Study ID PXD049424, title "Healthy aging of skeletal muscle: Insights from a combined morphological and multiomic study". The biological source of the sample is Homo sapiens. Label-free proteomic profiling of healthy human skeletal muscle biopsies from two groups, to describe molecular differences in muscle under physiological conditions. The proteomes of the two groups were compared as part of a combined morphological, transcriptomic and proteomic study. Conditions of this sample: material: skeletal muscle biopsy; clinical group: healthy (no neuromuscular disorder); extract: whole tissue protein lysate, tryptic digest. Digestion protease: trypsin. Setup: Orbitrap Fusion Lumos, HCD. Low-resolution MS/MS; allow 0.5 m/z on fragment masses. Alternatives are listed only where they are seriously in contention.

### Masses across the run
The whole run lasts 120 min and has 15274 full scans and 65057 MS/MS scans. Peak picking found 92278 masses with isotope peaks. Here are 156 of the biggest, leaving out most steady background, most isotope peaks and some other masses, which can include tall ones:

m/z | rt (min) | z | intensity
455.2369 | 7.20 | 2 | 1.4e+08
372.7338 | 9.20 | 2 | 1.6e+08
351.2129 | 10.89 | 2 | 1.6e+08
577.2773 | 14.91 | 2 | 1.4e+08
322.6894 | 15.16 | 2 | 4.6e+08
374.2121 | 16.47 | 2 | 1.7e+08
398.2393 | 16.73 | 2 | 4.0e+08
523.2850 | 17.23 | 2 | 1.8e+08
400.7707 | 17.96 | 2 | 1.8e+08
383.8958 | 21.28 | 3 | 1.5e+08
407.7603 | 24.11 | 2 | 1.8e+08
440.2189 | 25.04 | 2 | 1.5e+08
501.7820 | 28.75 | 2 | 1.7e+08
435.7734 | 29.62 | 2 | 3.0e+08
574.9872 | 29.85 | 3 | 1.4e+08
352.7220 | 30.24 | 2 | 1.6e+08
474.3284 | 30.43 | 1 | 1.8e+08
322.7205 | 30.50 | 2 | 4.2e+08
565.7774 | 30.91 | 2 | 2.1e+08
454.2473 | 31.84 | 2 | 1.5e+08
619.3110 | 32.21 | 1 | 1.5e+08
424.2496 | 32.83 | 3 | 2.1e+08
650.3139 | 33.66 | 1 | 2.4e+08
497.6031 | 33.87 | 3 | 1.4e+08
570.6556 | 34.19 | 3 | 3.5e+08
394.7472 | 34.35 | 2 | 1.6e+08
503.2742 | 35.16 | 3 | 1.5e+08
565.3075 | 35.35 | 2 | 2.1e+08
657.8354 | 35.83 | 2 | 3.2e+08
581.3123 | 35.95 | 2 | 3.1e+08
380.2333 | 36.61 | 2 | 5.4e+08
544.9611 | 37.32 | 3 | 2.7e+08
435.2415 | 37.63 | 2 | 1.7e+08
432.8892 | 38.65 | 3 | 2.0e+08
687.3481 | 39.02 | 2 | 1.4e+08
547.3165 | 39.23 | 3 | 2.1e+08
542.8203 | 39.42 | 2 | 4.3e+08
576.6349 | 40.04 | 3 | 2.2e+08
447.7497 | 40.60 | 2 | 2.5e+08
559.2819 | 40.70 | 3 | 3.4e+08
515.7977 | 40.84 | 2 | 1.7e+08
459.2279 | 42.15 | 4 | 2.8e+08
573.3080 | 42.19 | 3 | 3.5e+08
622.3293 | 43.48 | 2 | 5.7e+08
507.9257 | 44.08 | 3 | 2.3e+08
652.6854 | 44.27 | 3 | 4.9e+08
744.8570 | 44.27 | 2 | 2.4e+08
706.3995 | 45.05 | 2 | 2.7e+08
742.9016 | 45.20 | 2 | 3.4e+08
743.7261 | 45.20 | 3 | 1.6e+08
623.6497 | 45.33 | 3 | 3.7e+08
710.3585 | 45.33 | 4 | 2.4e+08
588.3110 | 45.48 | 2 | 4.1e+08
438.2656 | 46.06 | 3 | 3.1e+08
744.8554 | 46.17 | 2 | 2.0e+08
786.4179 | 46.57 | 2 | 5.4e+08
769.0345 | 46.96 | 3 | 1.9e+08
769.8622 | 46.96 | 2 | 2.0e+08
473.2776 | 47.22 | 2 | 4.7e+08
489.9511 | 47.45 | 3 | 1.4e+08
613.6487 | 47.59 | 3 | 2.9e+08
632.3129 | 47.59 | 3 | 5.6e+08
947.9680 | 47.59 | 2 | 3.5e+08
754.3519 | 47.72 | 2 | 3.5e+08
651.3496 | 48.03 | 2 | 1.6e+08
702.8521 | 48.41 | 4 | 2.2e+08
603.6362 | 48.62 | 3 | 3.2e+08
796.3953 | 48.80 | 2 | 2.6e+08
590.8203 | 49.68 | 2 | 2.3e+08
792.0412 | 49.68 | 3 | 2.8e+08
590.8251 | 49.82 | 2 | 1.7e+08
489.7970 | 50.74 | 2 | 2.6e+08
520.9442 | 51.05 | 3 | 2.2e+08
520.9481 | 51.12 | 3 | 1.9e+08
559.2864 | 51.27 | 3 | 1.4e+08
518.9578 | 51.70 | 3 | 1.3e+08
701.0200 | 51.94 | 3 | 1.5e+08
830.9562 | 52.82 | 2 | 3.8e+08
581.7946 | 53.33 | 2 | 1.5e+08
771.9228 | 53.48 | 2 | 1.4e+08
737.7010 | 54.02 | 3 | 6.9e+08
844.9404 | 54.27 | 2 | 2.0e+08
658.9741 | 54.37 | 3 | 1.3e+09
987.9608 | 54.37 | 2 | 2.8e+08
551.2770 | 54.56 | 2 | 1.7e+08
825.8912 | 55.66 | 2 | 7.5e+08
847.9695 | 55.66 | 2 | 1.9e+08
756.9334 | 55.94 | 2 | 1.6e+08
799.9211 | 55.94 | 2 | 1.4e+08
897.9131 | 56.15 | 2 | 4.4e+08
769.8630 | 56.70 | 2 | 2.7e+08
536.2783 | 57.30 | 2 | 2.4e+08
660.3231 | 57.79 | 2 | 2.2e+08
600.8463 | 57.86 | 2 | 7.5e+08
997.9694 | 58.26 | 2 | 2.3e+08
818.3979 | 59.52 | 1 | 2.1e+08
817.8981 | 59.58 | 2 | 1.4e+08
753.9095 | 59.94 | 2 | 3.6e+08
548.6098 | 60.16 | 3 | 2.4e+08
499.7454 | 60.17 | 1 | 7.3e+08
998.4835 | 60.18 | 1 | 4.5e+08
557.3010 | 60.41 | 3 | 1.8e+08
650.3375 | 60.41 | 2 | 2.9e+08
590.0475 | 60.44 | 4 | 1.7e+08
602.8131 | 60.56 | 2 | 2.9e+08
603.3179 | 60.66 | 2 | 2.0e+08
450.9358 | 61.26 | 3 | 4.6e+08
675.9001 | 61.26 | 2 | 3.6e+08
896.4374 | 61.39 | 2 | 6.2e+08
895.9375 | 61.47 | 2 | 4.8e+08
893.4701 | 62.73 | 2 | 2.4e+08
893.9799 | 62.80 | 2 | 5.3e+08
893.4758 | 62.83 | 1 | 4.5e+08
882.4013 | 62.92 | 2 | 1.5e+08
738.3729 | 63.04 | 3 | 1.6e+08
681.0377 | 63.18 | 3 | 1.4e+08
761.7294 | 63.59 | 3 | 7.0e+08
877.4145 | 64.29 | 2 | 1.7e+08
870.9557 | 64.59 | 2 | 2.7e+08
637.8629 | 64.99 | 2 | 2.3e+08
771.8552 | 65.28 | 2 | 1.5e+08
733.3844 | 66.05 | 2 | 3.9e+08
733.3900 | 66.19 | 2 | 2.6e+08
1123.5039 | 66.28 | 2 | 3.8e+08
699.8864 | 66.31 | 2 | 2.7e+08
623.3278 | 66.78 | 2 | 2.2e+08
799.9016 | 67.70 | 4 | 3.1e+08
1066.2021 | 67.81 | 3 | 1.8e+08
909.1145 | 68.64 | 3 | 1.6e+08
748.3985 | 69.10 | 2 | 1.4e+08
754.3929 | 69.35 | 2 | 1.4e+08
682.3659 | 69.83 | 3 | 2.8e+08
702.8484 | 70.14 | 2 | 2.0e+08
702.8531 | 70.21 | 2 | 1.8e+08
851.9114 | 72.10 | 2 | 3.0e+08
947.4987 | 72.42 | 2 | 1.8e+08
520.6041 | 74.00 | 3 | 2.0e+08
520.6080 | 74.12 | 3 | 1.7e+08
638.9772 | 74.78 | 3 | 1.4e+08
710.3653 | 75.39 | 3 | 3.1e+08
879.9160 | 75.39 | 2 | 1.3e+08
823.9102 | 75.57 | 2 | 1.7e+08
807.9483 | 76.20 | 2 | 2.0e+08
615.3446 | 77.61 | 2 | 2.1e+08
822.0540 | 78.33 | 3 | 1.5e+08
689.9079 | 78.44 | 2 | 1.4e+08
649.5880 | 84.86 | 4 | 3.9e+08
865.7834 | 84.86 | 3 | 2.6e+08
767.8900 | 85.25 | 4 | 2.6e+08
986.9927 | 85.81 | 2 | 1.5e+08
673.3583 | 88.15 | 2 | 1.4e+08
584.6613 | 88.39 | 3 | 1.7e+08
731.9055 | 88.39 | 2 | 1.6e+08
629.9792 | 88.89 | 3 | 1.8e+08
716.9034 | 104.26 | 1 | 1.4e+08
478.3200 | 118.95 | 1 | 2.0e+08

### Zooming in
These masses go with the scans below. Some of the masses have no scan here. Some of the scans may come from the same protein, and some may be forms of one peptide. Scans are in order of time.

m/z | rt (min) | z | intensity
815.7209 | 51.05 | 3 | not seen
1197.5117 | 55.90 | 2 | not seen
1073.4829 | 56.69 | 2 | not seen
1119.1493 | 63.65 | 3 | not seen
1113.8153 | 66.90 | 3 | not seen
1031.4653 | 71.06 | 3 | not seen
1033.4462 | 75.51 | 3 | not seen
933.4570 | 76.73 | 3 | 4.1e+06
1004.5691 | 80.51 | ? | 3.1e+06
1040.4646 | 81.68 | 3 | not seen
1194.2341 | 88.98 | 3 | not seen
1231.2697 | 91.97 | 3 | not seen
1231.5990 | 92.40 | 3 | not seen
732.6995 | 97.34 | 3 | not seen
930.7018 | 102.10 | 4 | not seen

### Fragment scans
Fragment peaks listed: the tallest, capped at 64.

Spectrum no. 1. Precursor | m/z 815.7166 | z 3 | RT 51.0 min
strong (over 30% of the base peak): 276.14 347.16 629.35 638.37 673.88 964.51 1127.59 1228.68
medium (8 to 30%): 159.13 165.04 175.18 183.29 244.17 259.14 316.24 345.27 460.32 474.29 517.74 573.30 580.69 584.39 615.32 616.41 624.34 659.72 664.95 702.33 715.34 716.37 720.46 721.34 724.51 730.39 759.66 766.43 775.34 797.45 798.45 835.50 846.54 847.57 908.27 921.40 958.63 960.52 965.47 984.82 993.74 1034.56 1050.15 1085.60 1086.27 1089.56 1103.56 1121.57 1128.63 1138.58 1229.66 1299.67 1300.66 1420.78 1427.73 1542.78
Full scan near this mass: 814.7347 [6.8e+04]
Peak assignments: 175.18: y1, 259.14: b2-NH3, 276.14: b2, 345.27: y3, 347.16: b3, 460.32: b4, 474.29: y4, 573.30: y5, 659.72: b12^2, 720.46: y6, 775.34: b7, 835.50: y7, 964.51: y8, 965.47: y8 13C, 993.74: y17^2, 1050.15: y18^2, 1085.60: y19^2, 1127.59: y9, 1128.63: y9 13C, 1228.68: y10, 1229.66: y10 13C, 1299.67: y11, 1427.73: y12, 1542.78: y13
Likeliest peptide: M[+15.9949]QAISNNKDQATYEDFVEGLR [very strong]
Protein: Myosin light chain 1/3, skeletal muscle isoform (MYL1, P05976)

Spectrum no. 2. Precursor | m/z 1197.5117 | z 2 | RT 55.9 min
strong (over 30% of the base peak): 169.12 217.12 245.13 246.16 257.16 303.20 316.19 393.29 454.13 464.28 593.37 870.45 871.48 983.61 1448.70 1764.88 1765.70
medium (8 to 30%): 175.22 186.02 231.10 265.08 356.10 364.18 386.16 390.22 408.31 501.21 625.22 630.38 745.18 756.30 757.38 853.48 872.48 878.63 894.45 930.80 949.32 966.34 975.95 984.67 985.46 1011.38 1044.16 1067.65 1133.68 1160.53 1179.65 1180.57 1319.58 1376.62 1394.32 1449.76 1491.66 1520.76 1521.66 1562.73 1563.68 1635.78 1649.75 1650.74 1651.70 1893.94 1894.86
Peak assignments: 217.12: a2, 245.13: b2, 246.16: y2, 316.19: b3, 393.29: y3, 464.28: y4, 501.21: b5, 593.37: y5, 630.38: b6, 756.30: y6, 853.48: y7-NH3, 870.45: y7, 871.48: y7 13C, 983.61: y8, 984.67: y8 13C, 985.46: b10-H2O, 1011.38: y15^2, 1448.70: y10, 1449.76: y10 13C, 1562.73: y11, 1649.75: y12, 1650.74: y12 13C, 1764.88: y13, 1765.70: y13 13C, 1893.94: y14, 1894.86: y14 13C
Likeliest peptide: LMAGQEDSNGC[+305.0682]INYEAFVK [strong]
Protein: Myosin light chain 1/3, skeletal muscle isoform (MYL1, P05976) (or a close relative)

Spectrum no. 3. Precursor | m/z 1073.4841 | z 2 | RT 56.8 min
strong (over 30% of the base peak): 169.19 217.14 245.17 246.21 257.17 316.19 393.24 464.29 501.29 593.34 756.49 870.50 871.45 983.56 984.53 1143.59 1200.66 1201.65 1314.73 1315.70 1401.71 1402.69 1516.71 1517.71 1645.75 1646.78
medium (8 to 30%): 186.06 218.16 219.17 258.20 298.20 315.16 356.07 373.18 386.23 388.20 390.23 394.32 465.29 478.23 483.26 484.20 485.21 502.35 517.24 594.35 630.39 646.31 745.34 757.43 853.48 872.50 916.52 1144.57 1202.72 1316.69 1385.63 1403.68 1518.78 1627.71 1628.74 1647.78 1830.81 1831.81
Relative to scan 2, this peptide measures about 248.06 Da lighter. The peaks in common include scan 2's b5, b6, y3, y4, y5, y6, y7 and y8. Shifted by that mass: scan 2's y10 to 1200.66, y11 to 1314.73, y12 to 1401.71, y13 to 1516.71, y14 to 1645.75.
Peak assignments: 217.14: a2, 245.17: b2, 298.20: b3-H2O, 316.19: b3, 373.18: b4, 393.24: y3, 394.32: y3 13C, 464.29: y4, 465.29: y4 13C, 483.26: b5-H2O, 484.20: b5-NH3, 501.29: b5, 593.34: y5, 594.35: y5 13C, 630.39: b6, 745.34: b7, 756.49: y6, 757.43: y6 13C, 853.48: y7-NH3, 870.50: y7, 871.45: y7 13C, 983.56: y8, 984.53: y8 13C, 1143.59: y9, 1144.57: y9 13C, 1200.66: y10, 1201.65: y10 13C, 1314.73: y11, 1315.70: y11 13C, 1401.71: y12, 1402.69: y12 13C, 1516.71: y13, 1517.71: y13 13C, 1627.71: y14-H2O, 1628.74: y14-NH3, 1645.75: y14, 1830.81: y16, 1831.81: y16 13C
Likeliest peptide: LMAGQEDSNGC[+57.0215]INYEAFVK [very strong]
Protein: Myosin light chain 1/3, skeletal muscle isoform (MYL1, P05976) (or a close relative)

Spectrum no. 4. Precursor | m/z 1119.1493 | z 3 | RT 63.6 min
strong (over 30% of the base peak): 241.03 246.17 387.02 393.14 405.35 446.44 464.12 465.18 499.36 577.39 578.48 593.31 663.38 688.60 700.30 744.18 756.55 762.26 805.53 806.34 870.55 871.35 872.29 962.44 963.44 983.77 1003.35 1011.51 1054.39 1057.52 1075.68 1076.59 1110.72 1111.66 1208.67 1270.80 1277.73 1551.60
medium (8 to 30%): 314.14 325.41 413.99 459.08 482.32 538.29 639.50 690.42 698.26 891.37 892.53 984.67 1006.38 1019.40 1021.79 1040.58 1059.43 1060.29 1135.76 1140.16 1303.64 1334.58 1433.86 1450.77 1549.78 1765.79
Peak assignments: no assignments
Likeliest peptide: none found

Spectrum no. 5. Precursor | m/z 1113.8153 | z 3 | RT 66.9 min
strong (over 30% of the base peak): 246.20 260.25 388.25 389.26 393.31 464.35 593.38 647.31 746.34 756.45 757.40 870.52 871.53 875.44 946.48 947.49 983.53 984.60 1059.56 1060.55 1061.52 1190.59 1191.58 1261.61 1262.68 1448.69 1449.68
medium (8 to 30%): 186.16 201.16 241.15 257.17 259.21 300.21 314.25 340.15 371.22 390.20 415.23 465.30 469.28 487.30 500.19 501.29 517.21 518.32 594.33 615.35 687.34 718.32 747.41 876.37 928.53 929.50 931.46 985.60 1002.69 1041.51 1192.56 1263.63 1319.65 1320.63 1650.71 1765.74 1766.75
Against scan 2, the neutral mass is about 945.42 Da heavier. The peaks in common include that scan's y2, y3, y4, y5, y6, y7, y8 and y10. Moved by the same mass: scan 2's b2 to 1190.59 (b10 here), b3 to 1261.61 (b11 here).
Peak assignments: 246.20: y2, 260.25: b2, 371.22: b3-H2O, 389.26: b3, 390.20: b3 13C, 393.31: y3, 464.35: y4, 465.30: y4 13C, 500.19: b4-H2O, 501.29: b4-NH3, 518.32: b4, 593.38: y5, 647.31: b5, 718.32: a6, 746.34: b6, 747.41: b6 13C, 756.45: y6, 870.52: y7, 871.53: y7 13C, 875.44: b7, 876.37: b7 13C, 928.53: b8-H2O, 929.50: b8-H2O 13C, 946.48: b8 or b17^2, 983.53: y8, 984.60: y8 13C, 1002.69: y15-H2O^2, 1041.51: b9-H2O, 1059.56: b9, 1060.55: b9 13C, 1190.59: b10, 1191.58: b10 13C, 1261.61: b11, 1262.68: b11 13C, 1448.69: y10, 1449.68: y10 13C
Likeliest peptide: MKEEEVEALMAGQEDSNGC[+305.0682]INYEAFVK [strong]
Protein: Myosin light chain 1/3, skeletal muscle isoform (MYL1, P05976)

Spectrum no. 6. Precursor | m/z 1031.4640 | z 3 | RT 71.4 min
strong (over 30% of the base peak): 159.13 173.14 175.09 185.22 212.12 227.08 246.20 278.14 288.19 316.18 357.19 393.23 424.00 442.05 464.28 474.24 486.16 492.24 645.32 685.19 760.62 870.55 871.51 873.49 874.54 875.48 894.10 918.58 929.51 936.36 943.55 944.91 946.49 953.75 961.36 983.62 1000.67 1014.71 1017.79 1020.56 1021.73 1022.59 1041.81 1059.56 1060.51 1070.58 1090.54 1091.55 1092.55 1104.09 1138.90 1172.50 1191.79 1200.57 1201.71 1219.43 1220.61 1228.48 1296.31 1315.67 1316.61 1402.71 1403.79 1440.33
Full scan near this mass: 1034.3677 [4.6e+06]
Peak assignments: 246.20: y2, 393.23: y3, 464.28: y4, 870.55: y7, 946.49: b8 or b17^2, 983.62: y8, 1059.56: b9, 1060.51: b9 13C, 1200.57: y10
Likeliest peptide: MKEEEVEALMAGQEDSNGC[+57.0215]INYEAFVK picked at isotope +1 [weak]; else MKEEEVEALMAGQEDSN[+0.9840]GC[+57.0215]INYEAFVK [weak]
A deamidated peptide is hard to tell from a heavier isotope of the unmodified one.
Protein: Myosin light chain 1/3, skeletal muscle isoform (MYL1, P05976)

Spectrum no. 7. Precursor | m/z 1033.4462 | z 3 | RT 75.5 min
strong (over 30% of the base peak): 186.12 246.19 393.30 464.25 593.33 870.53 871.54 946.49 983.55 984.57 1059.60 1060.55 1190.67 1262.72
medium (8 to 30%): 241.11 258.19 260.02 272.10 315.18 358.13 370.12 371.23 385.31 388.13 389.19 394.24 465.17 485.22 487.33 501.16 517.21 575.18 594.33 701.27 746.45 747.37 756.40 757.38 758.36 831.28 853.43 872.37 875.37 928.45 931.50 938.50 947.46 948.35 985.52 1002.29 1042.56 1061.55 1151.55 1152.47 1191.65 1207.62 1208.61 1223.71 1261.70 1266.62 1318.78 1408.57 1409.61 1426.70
Against scan 5, this peptide measures about 241.11 Da lighter. The peaks in common include scan 5's b9, y2, y3, y4, y5, y6, y7 and y8.
Peak assignments: 246.19: y2, 371.23: b3-H2O, 389.19: b3, 393.30: y3, 394.24: y3 13C, 464.25: y4, 465.17: y4 13C, 501.16: b4-NH3, 593.33: y5, 594.33: y5 13C, 746.45: b6, 756.40: y6, 853.43: y7-NH3, 870.53: y7, 871.54: y7 13C, 875.37: b7, 928.45: b8-H2O, 946.49: b8, 947.46: b8 13C, 983.55: y8, 984.57: y8 13C, 1042.56: b9-NH3, 1059.60: b9, 1060.55: b9 13C
Likeliest peptide: MKEEEVEALM[+15.9949]AGQEDSNGC[+47.9847]INYEAFVK [strong]
Protein: Myosin light chain 1/3, skeletal muscle isoform (MYL1, P05976)

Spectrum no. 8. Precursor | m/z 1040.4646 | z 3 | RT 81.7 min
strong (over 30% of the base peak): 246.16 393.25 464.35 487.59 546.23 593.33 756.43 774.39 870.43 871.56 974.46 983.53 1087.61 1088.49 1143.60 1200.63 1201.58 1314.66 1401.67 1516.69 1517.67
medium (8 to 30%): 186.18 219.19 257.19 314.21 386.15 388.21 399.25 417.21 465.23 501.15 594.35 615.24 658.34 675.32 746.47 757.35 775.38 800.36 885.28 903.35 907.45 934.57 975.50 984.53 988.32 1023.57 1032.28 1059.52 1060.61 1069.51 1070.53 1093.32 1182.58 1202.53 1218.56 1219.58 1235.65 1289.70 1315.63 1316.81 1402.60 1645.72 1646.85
Against scan 5, the neutral mass is about 220.05 Da lighter. Shared peaks include that scan's y2, y3, y4, y5, y6, y7 and y8.
Peak assignments: 246.16: y2, 393.25: y3, 399.25: b3-H2O, 417.21: b3, 464.35: y4, 465.23: y4 13C, 487.59: b8^2, 546.23: b4, 593.33: y5, 594.35: y5 13C, 675.32: b5, 756.43: y6, 774.39: b6, 775.38: b6 13C, 870.43: y7, 871.56: y7 13C, 903.35: b7, 974.46: b8, 975.50: b8 13C, 983.53: y8, 984.53: y8 13C, 1059.52: a9, 1087.61: b9, 1088.49: b9 13C, 1143.60: y9, 1182.58: b21^2 or y10-H2O, 1200.63: y10, 1201.58: y10 13C, 1218.56: b10, 1219.58: b10 13C, 1289.70: b11, 1314.66: y11, 1315.63: y11 13C, 1401.67: y12, 1402.60: y12 13C, 1516.69: y13, 1517.67: y13 13C, 1645.72: y14, 1646.85: y14 13C
Likeliest peptide: MK[+27.9949]EEEVEALMAGQEDSNGC[+57.0215]INYEAFVK [moderate]; else [+27.9949]-MKEEEVEALMAGQEDSNGC[+57.0215]INYEAFVK [very weak]
The doubt is over which residue is modified.
Protein: Myosin light chain 1/3, skeletal muscle isoform (MYL1, P05976), if the peptide is right

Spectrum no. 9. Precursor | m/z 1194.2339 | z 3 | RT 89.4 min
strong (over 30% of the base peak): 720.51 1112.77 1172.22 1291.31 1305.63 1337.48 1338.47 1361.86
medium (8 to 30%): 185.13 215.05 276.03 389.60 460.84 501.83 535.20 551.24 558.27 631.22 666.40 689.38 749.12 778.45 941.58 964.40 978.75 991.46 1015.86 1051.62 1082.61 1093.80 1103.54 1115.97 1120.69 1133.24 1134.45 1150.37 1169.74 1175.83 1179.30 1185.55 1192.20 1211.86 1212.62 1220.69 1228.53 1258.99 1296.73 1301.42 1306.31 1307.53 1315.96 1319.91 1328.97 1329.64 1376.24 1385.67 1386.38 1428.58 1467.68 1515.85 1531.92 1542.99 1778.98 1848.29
Peak assignments: no assignments
Likeliest peptide: no confident match

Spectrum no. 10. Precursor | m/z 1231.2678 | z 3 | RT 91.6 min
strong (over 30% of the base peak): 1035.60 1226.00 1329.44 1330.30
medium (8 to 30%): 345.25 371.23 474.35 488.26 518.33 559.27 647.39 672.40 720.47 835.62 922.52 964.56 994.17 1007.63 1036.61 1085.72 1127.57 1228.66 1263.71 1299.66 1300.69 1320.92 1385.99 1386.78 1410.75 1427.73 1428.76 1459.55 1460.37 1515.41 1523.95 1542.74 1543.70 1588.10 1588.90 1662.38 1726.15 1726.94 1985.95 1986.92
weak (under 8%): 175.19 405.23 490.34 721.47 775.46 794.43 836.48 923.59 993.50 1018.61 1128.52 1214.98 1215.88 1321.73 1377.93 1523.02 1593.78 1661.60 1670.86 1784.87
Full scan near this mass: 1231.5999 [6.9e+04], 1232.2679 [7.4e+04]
Relative to scan 1, this peptide measures about 1246.65 Da heavier. Recurring here: that scan's y8, y9, y10, y11, y12, y13, y17^2 and y19^2. Shifted by that mass: that scan's b3 to 1593.78 (b13 here).
Peak assignments: 175.19: y1, 345.25: y3, 371.23: b3, 474.35: y4, 490.34: a4, 518.33: b4, 647.39: b5, 720.47: y6, 721.47: y6 13C, 775.46: b6, 835.62: y7, 836.48: y7 13C, 922.52: b7, 923.59: b7 13C, 964.56: y8, 993.50: y17^2, 1007.63: a8, 1018.61: b8-NH3, 1035.60: b8, 1036.61: b8 13C, 1085.72: y19^2, 1127.57: y9, 1128.52: y9 13C, 1214.98: y21^2, 1228.66: y10, 1263.71: b10, 1299.66: y11, 1300.69: y11 13C, 1329.44: y23^2, 1385.99: y24^2, 1410.75: y12-NH3, 1427.73: y12, 1428.76: y12 13C, 1459.55: y25^2, 1542.74: y13, 1543.70: y13 13C, 1588.10: y27^2, 1593.78: b13, 1661.60: y28^2, 1670.86: y14, 1726.15: y29^2, 1784.87: y15, 1985.95: y17, 1986.92: y17 13C
Likeliest peptide: KIEFEQFLPMMQAISNNKDQATYEDFVEGLR [very strong]
Protein: Myosin light chain 1/3, skeletal muscle isoform (MYL1, P05976)

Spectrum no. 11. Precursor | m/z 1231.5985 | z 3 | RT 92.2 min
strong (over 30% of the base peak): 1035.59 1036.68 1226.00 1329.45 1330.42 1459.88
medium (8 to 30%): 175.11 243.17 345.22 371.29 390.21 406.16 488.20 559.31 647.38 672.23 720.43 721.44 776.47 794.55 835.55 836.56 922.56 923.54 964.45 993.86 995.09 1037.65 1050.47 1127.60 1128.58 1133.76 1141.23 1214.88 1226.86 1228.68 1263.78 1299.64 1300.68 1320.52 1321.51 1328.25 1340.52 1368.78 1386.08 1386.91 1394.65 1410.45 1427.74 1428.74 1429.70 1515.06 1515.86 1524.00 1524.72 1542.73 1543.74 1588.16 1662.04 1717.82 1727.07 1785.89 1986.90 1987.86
Peak assignments: 175.11: y1, 345.22: y3, 371.29: b3, 647.38: b5, 720.43: y6, 721.44: y6 13C, 835.55: y7, 922.56: b7, 964.45: y8, 993.86: y17^2, 1035.59: b8, 1050.47: y18^2, 1127.60: y9, 1128.58: y9 13C, 1133.76: b19^2, 1141.23: y20-H2O^2, 1226.00: parent-H2O^3, 1228.68: y10, 1263.78: b10, 1299.64: y11, 1300.68: y11 13C, 1329.45: y23^2, 1386.08: y24^2, 1394.65: b11, 1427.74: y12, 1459.88: y25^2, 1524.00: y26^2, 1524.72: y13-H2O, 1542.73: y13, 1543.74: y13 13C, 1588.16: y27^2, 1662.04: y28^2, 1785.89: y15, 1986.90: y17, 1987.86: y17 13C
Likeliest peptide: KIEFEQFLPMMQAISNN[+0.9840]KDQATYEDFVEGLR [weak]; else KIEFEQFLPMMQAISNNKDQ[+0.9840]ATYEDFVEGLR [very weak]; else KIEFEQFLPMMQAISN[+0.9840]NKDQATYEDFVEGLR [very weak]
The doubt is over which residue is modified.
Protein: Myosin light chain 1/3, skeletal muscle isoform (MYL1, P05976)

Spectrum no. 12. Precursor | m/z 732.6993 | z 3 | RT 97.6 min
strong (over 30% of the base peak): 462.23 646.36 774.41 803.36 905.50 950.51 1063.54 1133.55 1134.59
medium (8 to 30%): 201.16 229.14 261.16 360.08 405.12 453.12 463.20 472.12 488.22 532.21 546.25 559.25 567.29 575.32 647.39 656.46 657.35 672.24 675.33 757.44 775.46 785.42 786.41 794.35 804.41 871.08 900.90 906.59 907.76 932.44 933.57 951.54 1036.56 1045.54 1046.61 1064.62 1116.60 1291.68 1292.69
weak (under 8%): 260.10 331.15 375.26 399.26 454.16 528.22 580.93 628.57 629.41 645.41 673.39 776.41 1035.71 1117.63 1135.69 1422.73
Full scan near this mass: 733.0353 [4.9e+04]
Peak assignments: 261.16: y2, 375.26: y3, 399.26: b3, 462.23: y4, 463.20: y4 13C, 528.22: b4-H2O, 532.21: b8^2, 546.25: b4, 567.29: y10^2, 575.32: y5, 580.93: b9^2, 629.41: y6-NH3, 646.36: y6, 657.35: b5-H2O, 675.33: b5, 757.44: y7-NH3, 774.41: y7, 775.46: y7 13C, 785.42: b6-H2O, 803.36: b6, 804.41: b6 13C, 905.50: y8, 906.59: y8 13C, 932.44: b7-H2O, 933.57: b7-H2O 13C, 950.51: b7, 951.54: b7 13C, 1036.56: y9, 1045.54: b8-H2O, 1046.61: b8-NH3, 1063.54: b8, 1064.62: b8 13C, 1133.55: y10, 1134.59: y10 13C, 1291.68: b10, 1292.69: b10 13C, 1422.73: b11
Likeliest peptide: [+27.9949]-KIEFEQFLPMMQAISNNK [strong]
Protein: Myosin light chain 1/3, skeletal muscle isoform (MYL1, P05976)

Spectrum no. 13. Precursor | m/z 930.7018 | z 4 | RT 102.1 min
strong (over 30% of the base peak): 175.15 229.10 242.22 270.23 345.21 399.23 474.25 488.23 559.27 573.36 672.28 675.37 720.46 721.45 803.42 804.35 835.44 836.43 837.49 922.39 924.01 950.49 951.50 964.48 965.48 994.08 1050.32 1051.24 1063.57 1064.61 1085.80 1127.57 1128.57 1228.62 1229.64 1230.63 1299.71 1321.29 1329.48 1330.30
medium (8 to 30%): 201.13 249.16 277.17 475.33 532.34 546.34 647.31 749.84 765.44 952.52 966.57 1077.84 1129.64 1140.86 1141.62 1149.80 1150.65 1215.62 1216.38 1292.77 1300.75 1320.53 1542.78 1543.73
Relative to scan 10, this peptide measures about 28.00 Da heavier. Shared peaks include scan 10's y7, y8, y9, y10, y11, y13, y19^2 and y23^2. Moved by the same mass: that scan's b3 to 399.23, b4 to 546.34, b5 to 675.37, b6 to 803.42, b7 to 950.49.
Peak assignments: 175.15: y1, 242.22: a2, 270.23: b2, 345.21: y3, 399.23: b3, 474.25: y4, 532.34: b8^2, 546.34: b4, 573.36: y5, 647.31: a5, 675.37: b5, 720.46: y6, 721.45: y6 13C, 765.44: b19^3, 803.42: b6, 804.35: b6 13C, 835.44: y7, 836.43: y7 13C, 950.49: b7, 951.50: b7 13C, 964.48: y8, 965.48: y8 13C, 1050.32: y18^2, 1063.57: b8, 1064.61: b8 13C, 1085.80: y19^2, 1127.57: y9, 1128.57: y9 13C, 1149.80: y20^2, 1228.62: y10, 1229.64: y10 13C, 1299.71: y11, 1300.75: y11 13C, 1329.48: y23^2, 1542.78: y13, 1543.73: y13 13C
Likeliest peptide: [+27.9949]-KIEFEQFLPMMQAISNNKDQATYEDFVEGLR [moderate]; else K[+27.9949]IEFEQFLPMMQAISNNKDQATYEDFVEGLR [very weak]
The doubt is over which residue is modified.
Protein: Myosin light chain 1/3, skeletal muscle isoform (MYL1, P05976), if the peptide is right

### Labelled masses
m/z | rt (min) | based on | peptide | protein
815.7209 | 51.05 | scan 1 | M[+15.9949]QAISNNKDQATYEDFVEGLR | MYL1
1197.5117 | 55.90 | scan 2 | LMAGQEDSNGC[+305.0682]INYEAFVK | MYL1 (or a close relative)
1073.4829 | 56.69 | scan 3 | LMAGQEDSNGC[+57.0215]INYEAFVK | MYL1 (or a close relative)
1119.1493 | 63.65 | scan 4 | no label | -
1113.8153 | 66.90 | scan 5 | MKEEEVEALMAGQEDSNGC[+305.0682]INYEAFVK | MYL1
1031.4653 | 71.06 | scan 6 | MKEEEVEALMAGQEDSNGC[+57.0215]INYEAFVK picked at isotope +1 (uncertain) | MYL1
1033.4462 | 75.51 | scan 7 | MKEEEVEALM[+15.9949]AGQEDSNGC[+47.9847]INYEAFVK | MYL1
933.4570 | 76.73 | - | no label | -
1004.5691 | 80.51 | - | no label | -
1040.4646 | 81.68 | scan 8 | MK[+27.9949]EEEVEALMAGQEDSNGC[+57.0215]INYEAFVK (uncertain) | MYL1, if the peptide is right
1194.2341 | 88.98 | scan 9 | no label | -
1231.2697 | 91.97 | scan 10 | KIEFEQFLPMMQAISNNKDQATYEDFVEGLR | MYL1
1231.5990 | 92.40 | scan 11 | KIEFEQFLPMMQAISNN[+0.9840]KDQATYEDFVEGLR (site uncertain) | MYL1
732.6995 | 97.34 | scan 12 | [+27.9949]-KIEFEQFLPMMQAISNNK | MYL1
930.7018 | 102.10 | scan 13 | [+27.9949]-KIEFEQFLPMMQAISNNKDQATYEDFVEGLR (uncertain) | MYL1, if the peptide is right

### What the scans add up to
- Scans 1, 2, 3, 5, 6, 7, 10, 11 and 12: 5 peptides of Myosin light chain 1/3, skeletal muscle isoform (MYL1, P05976). These scans cover residues 107-137 and 163-189 of its 194 residues. 1 of the peptides could also come from a close relative. Scans 8 and 13 may belong here too.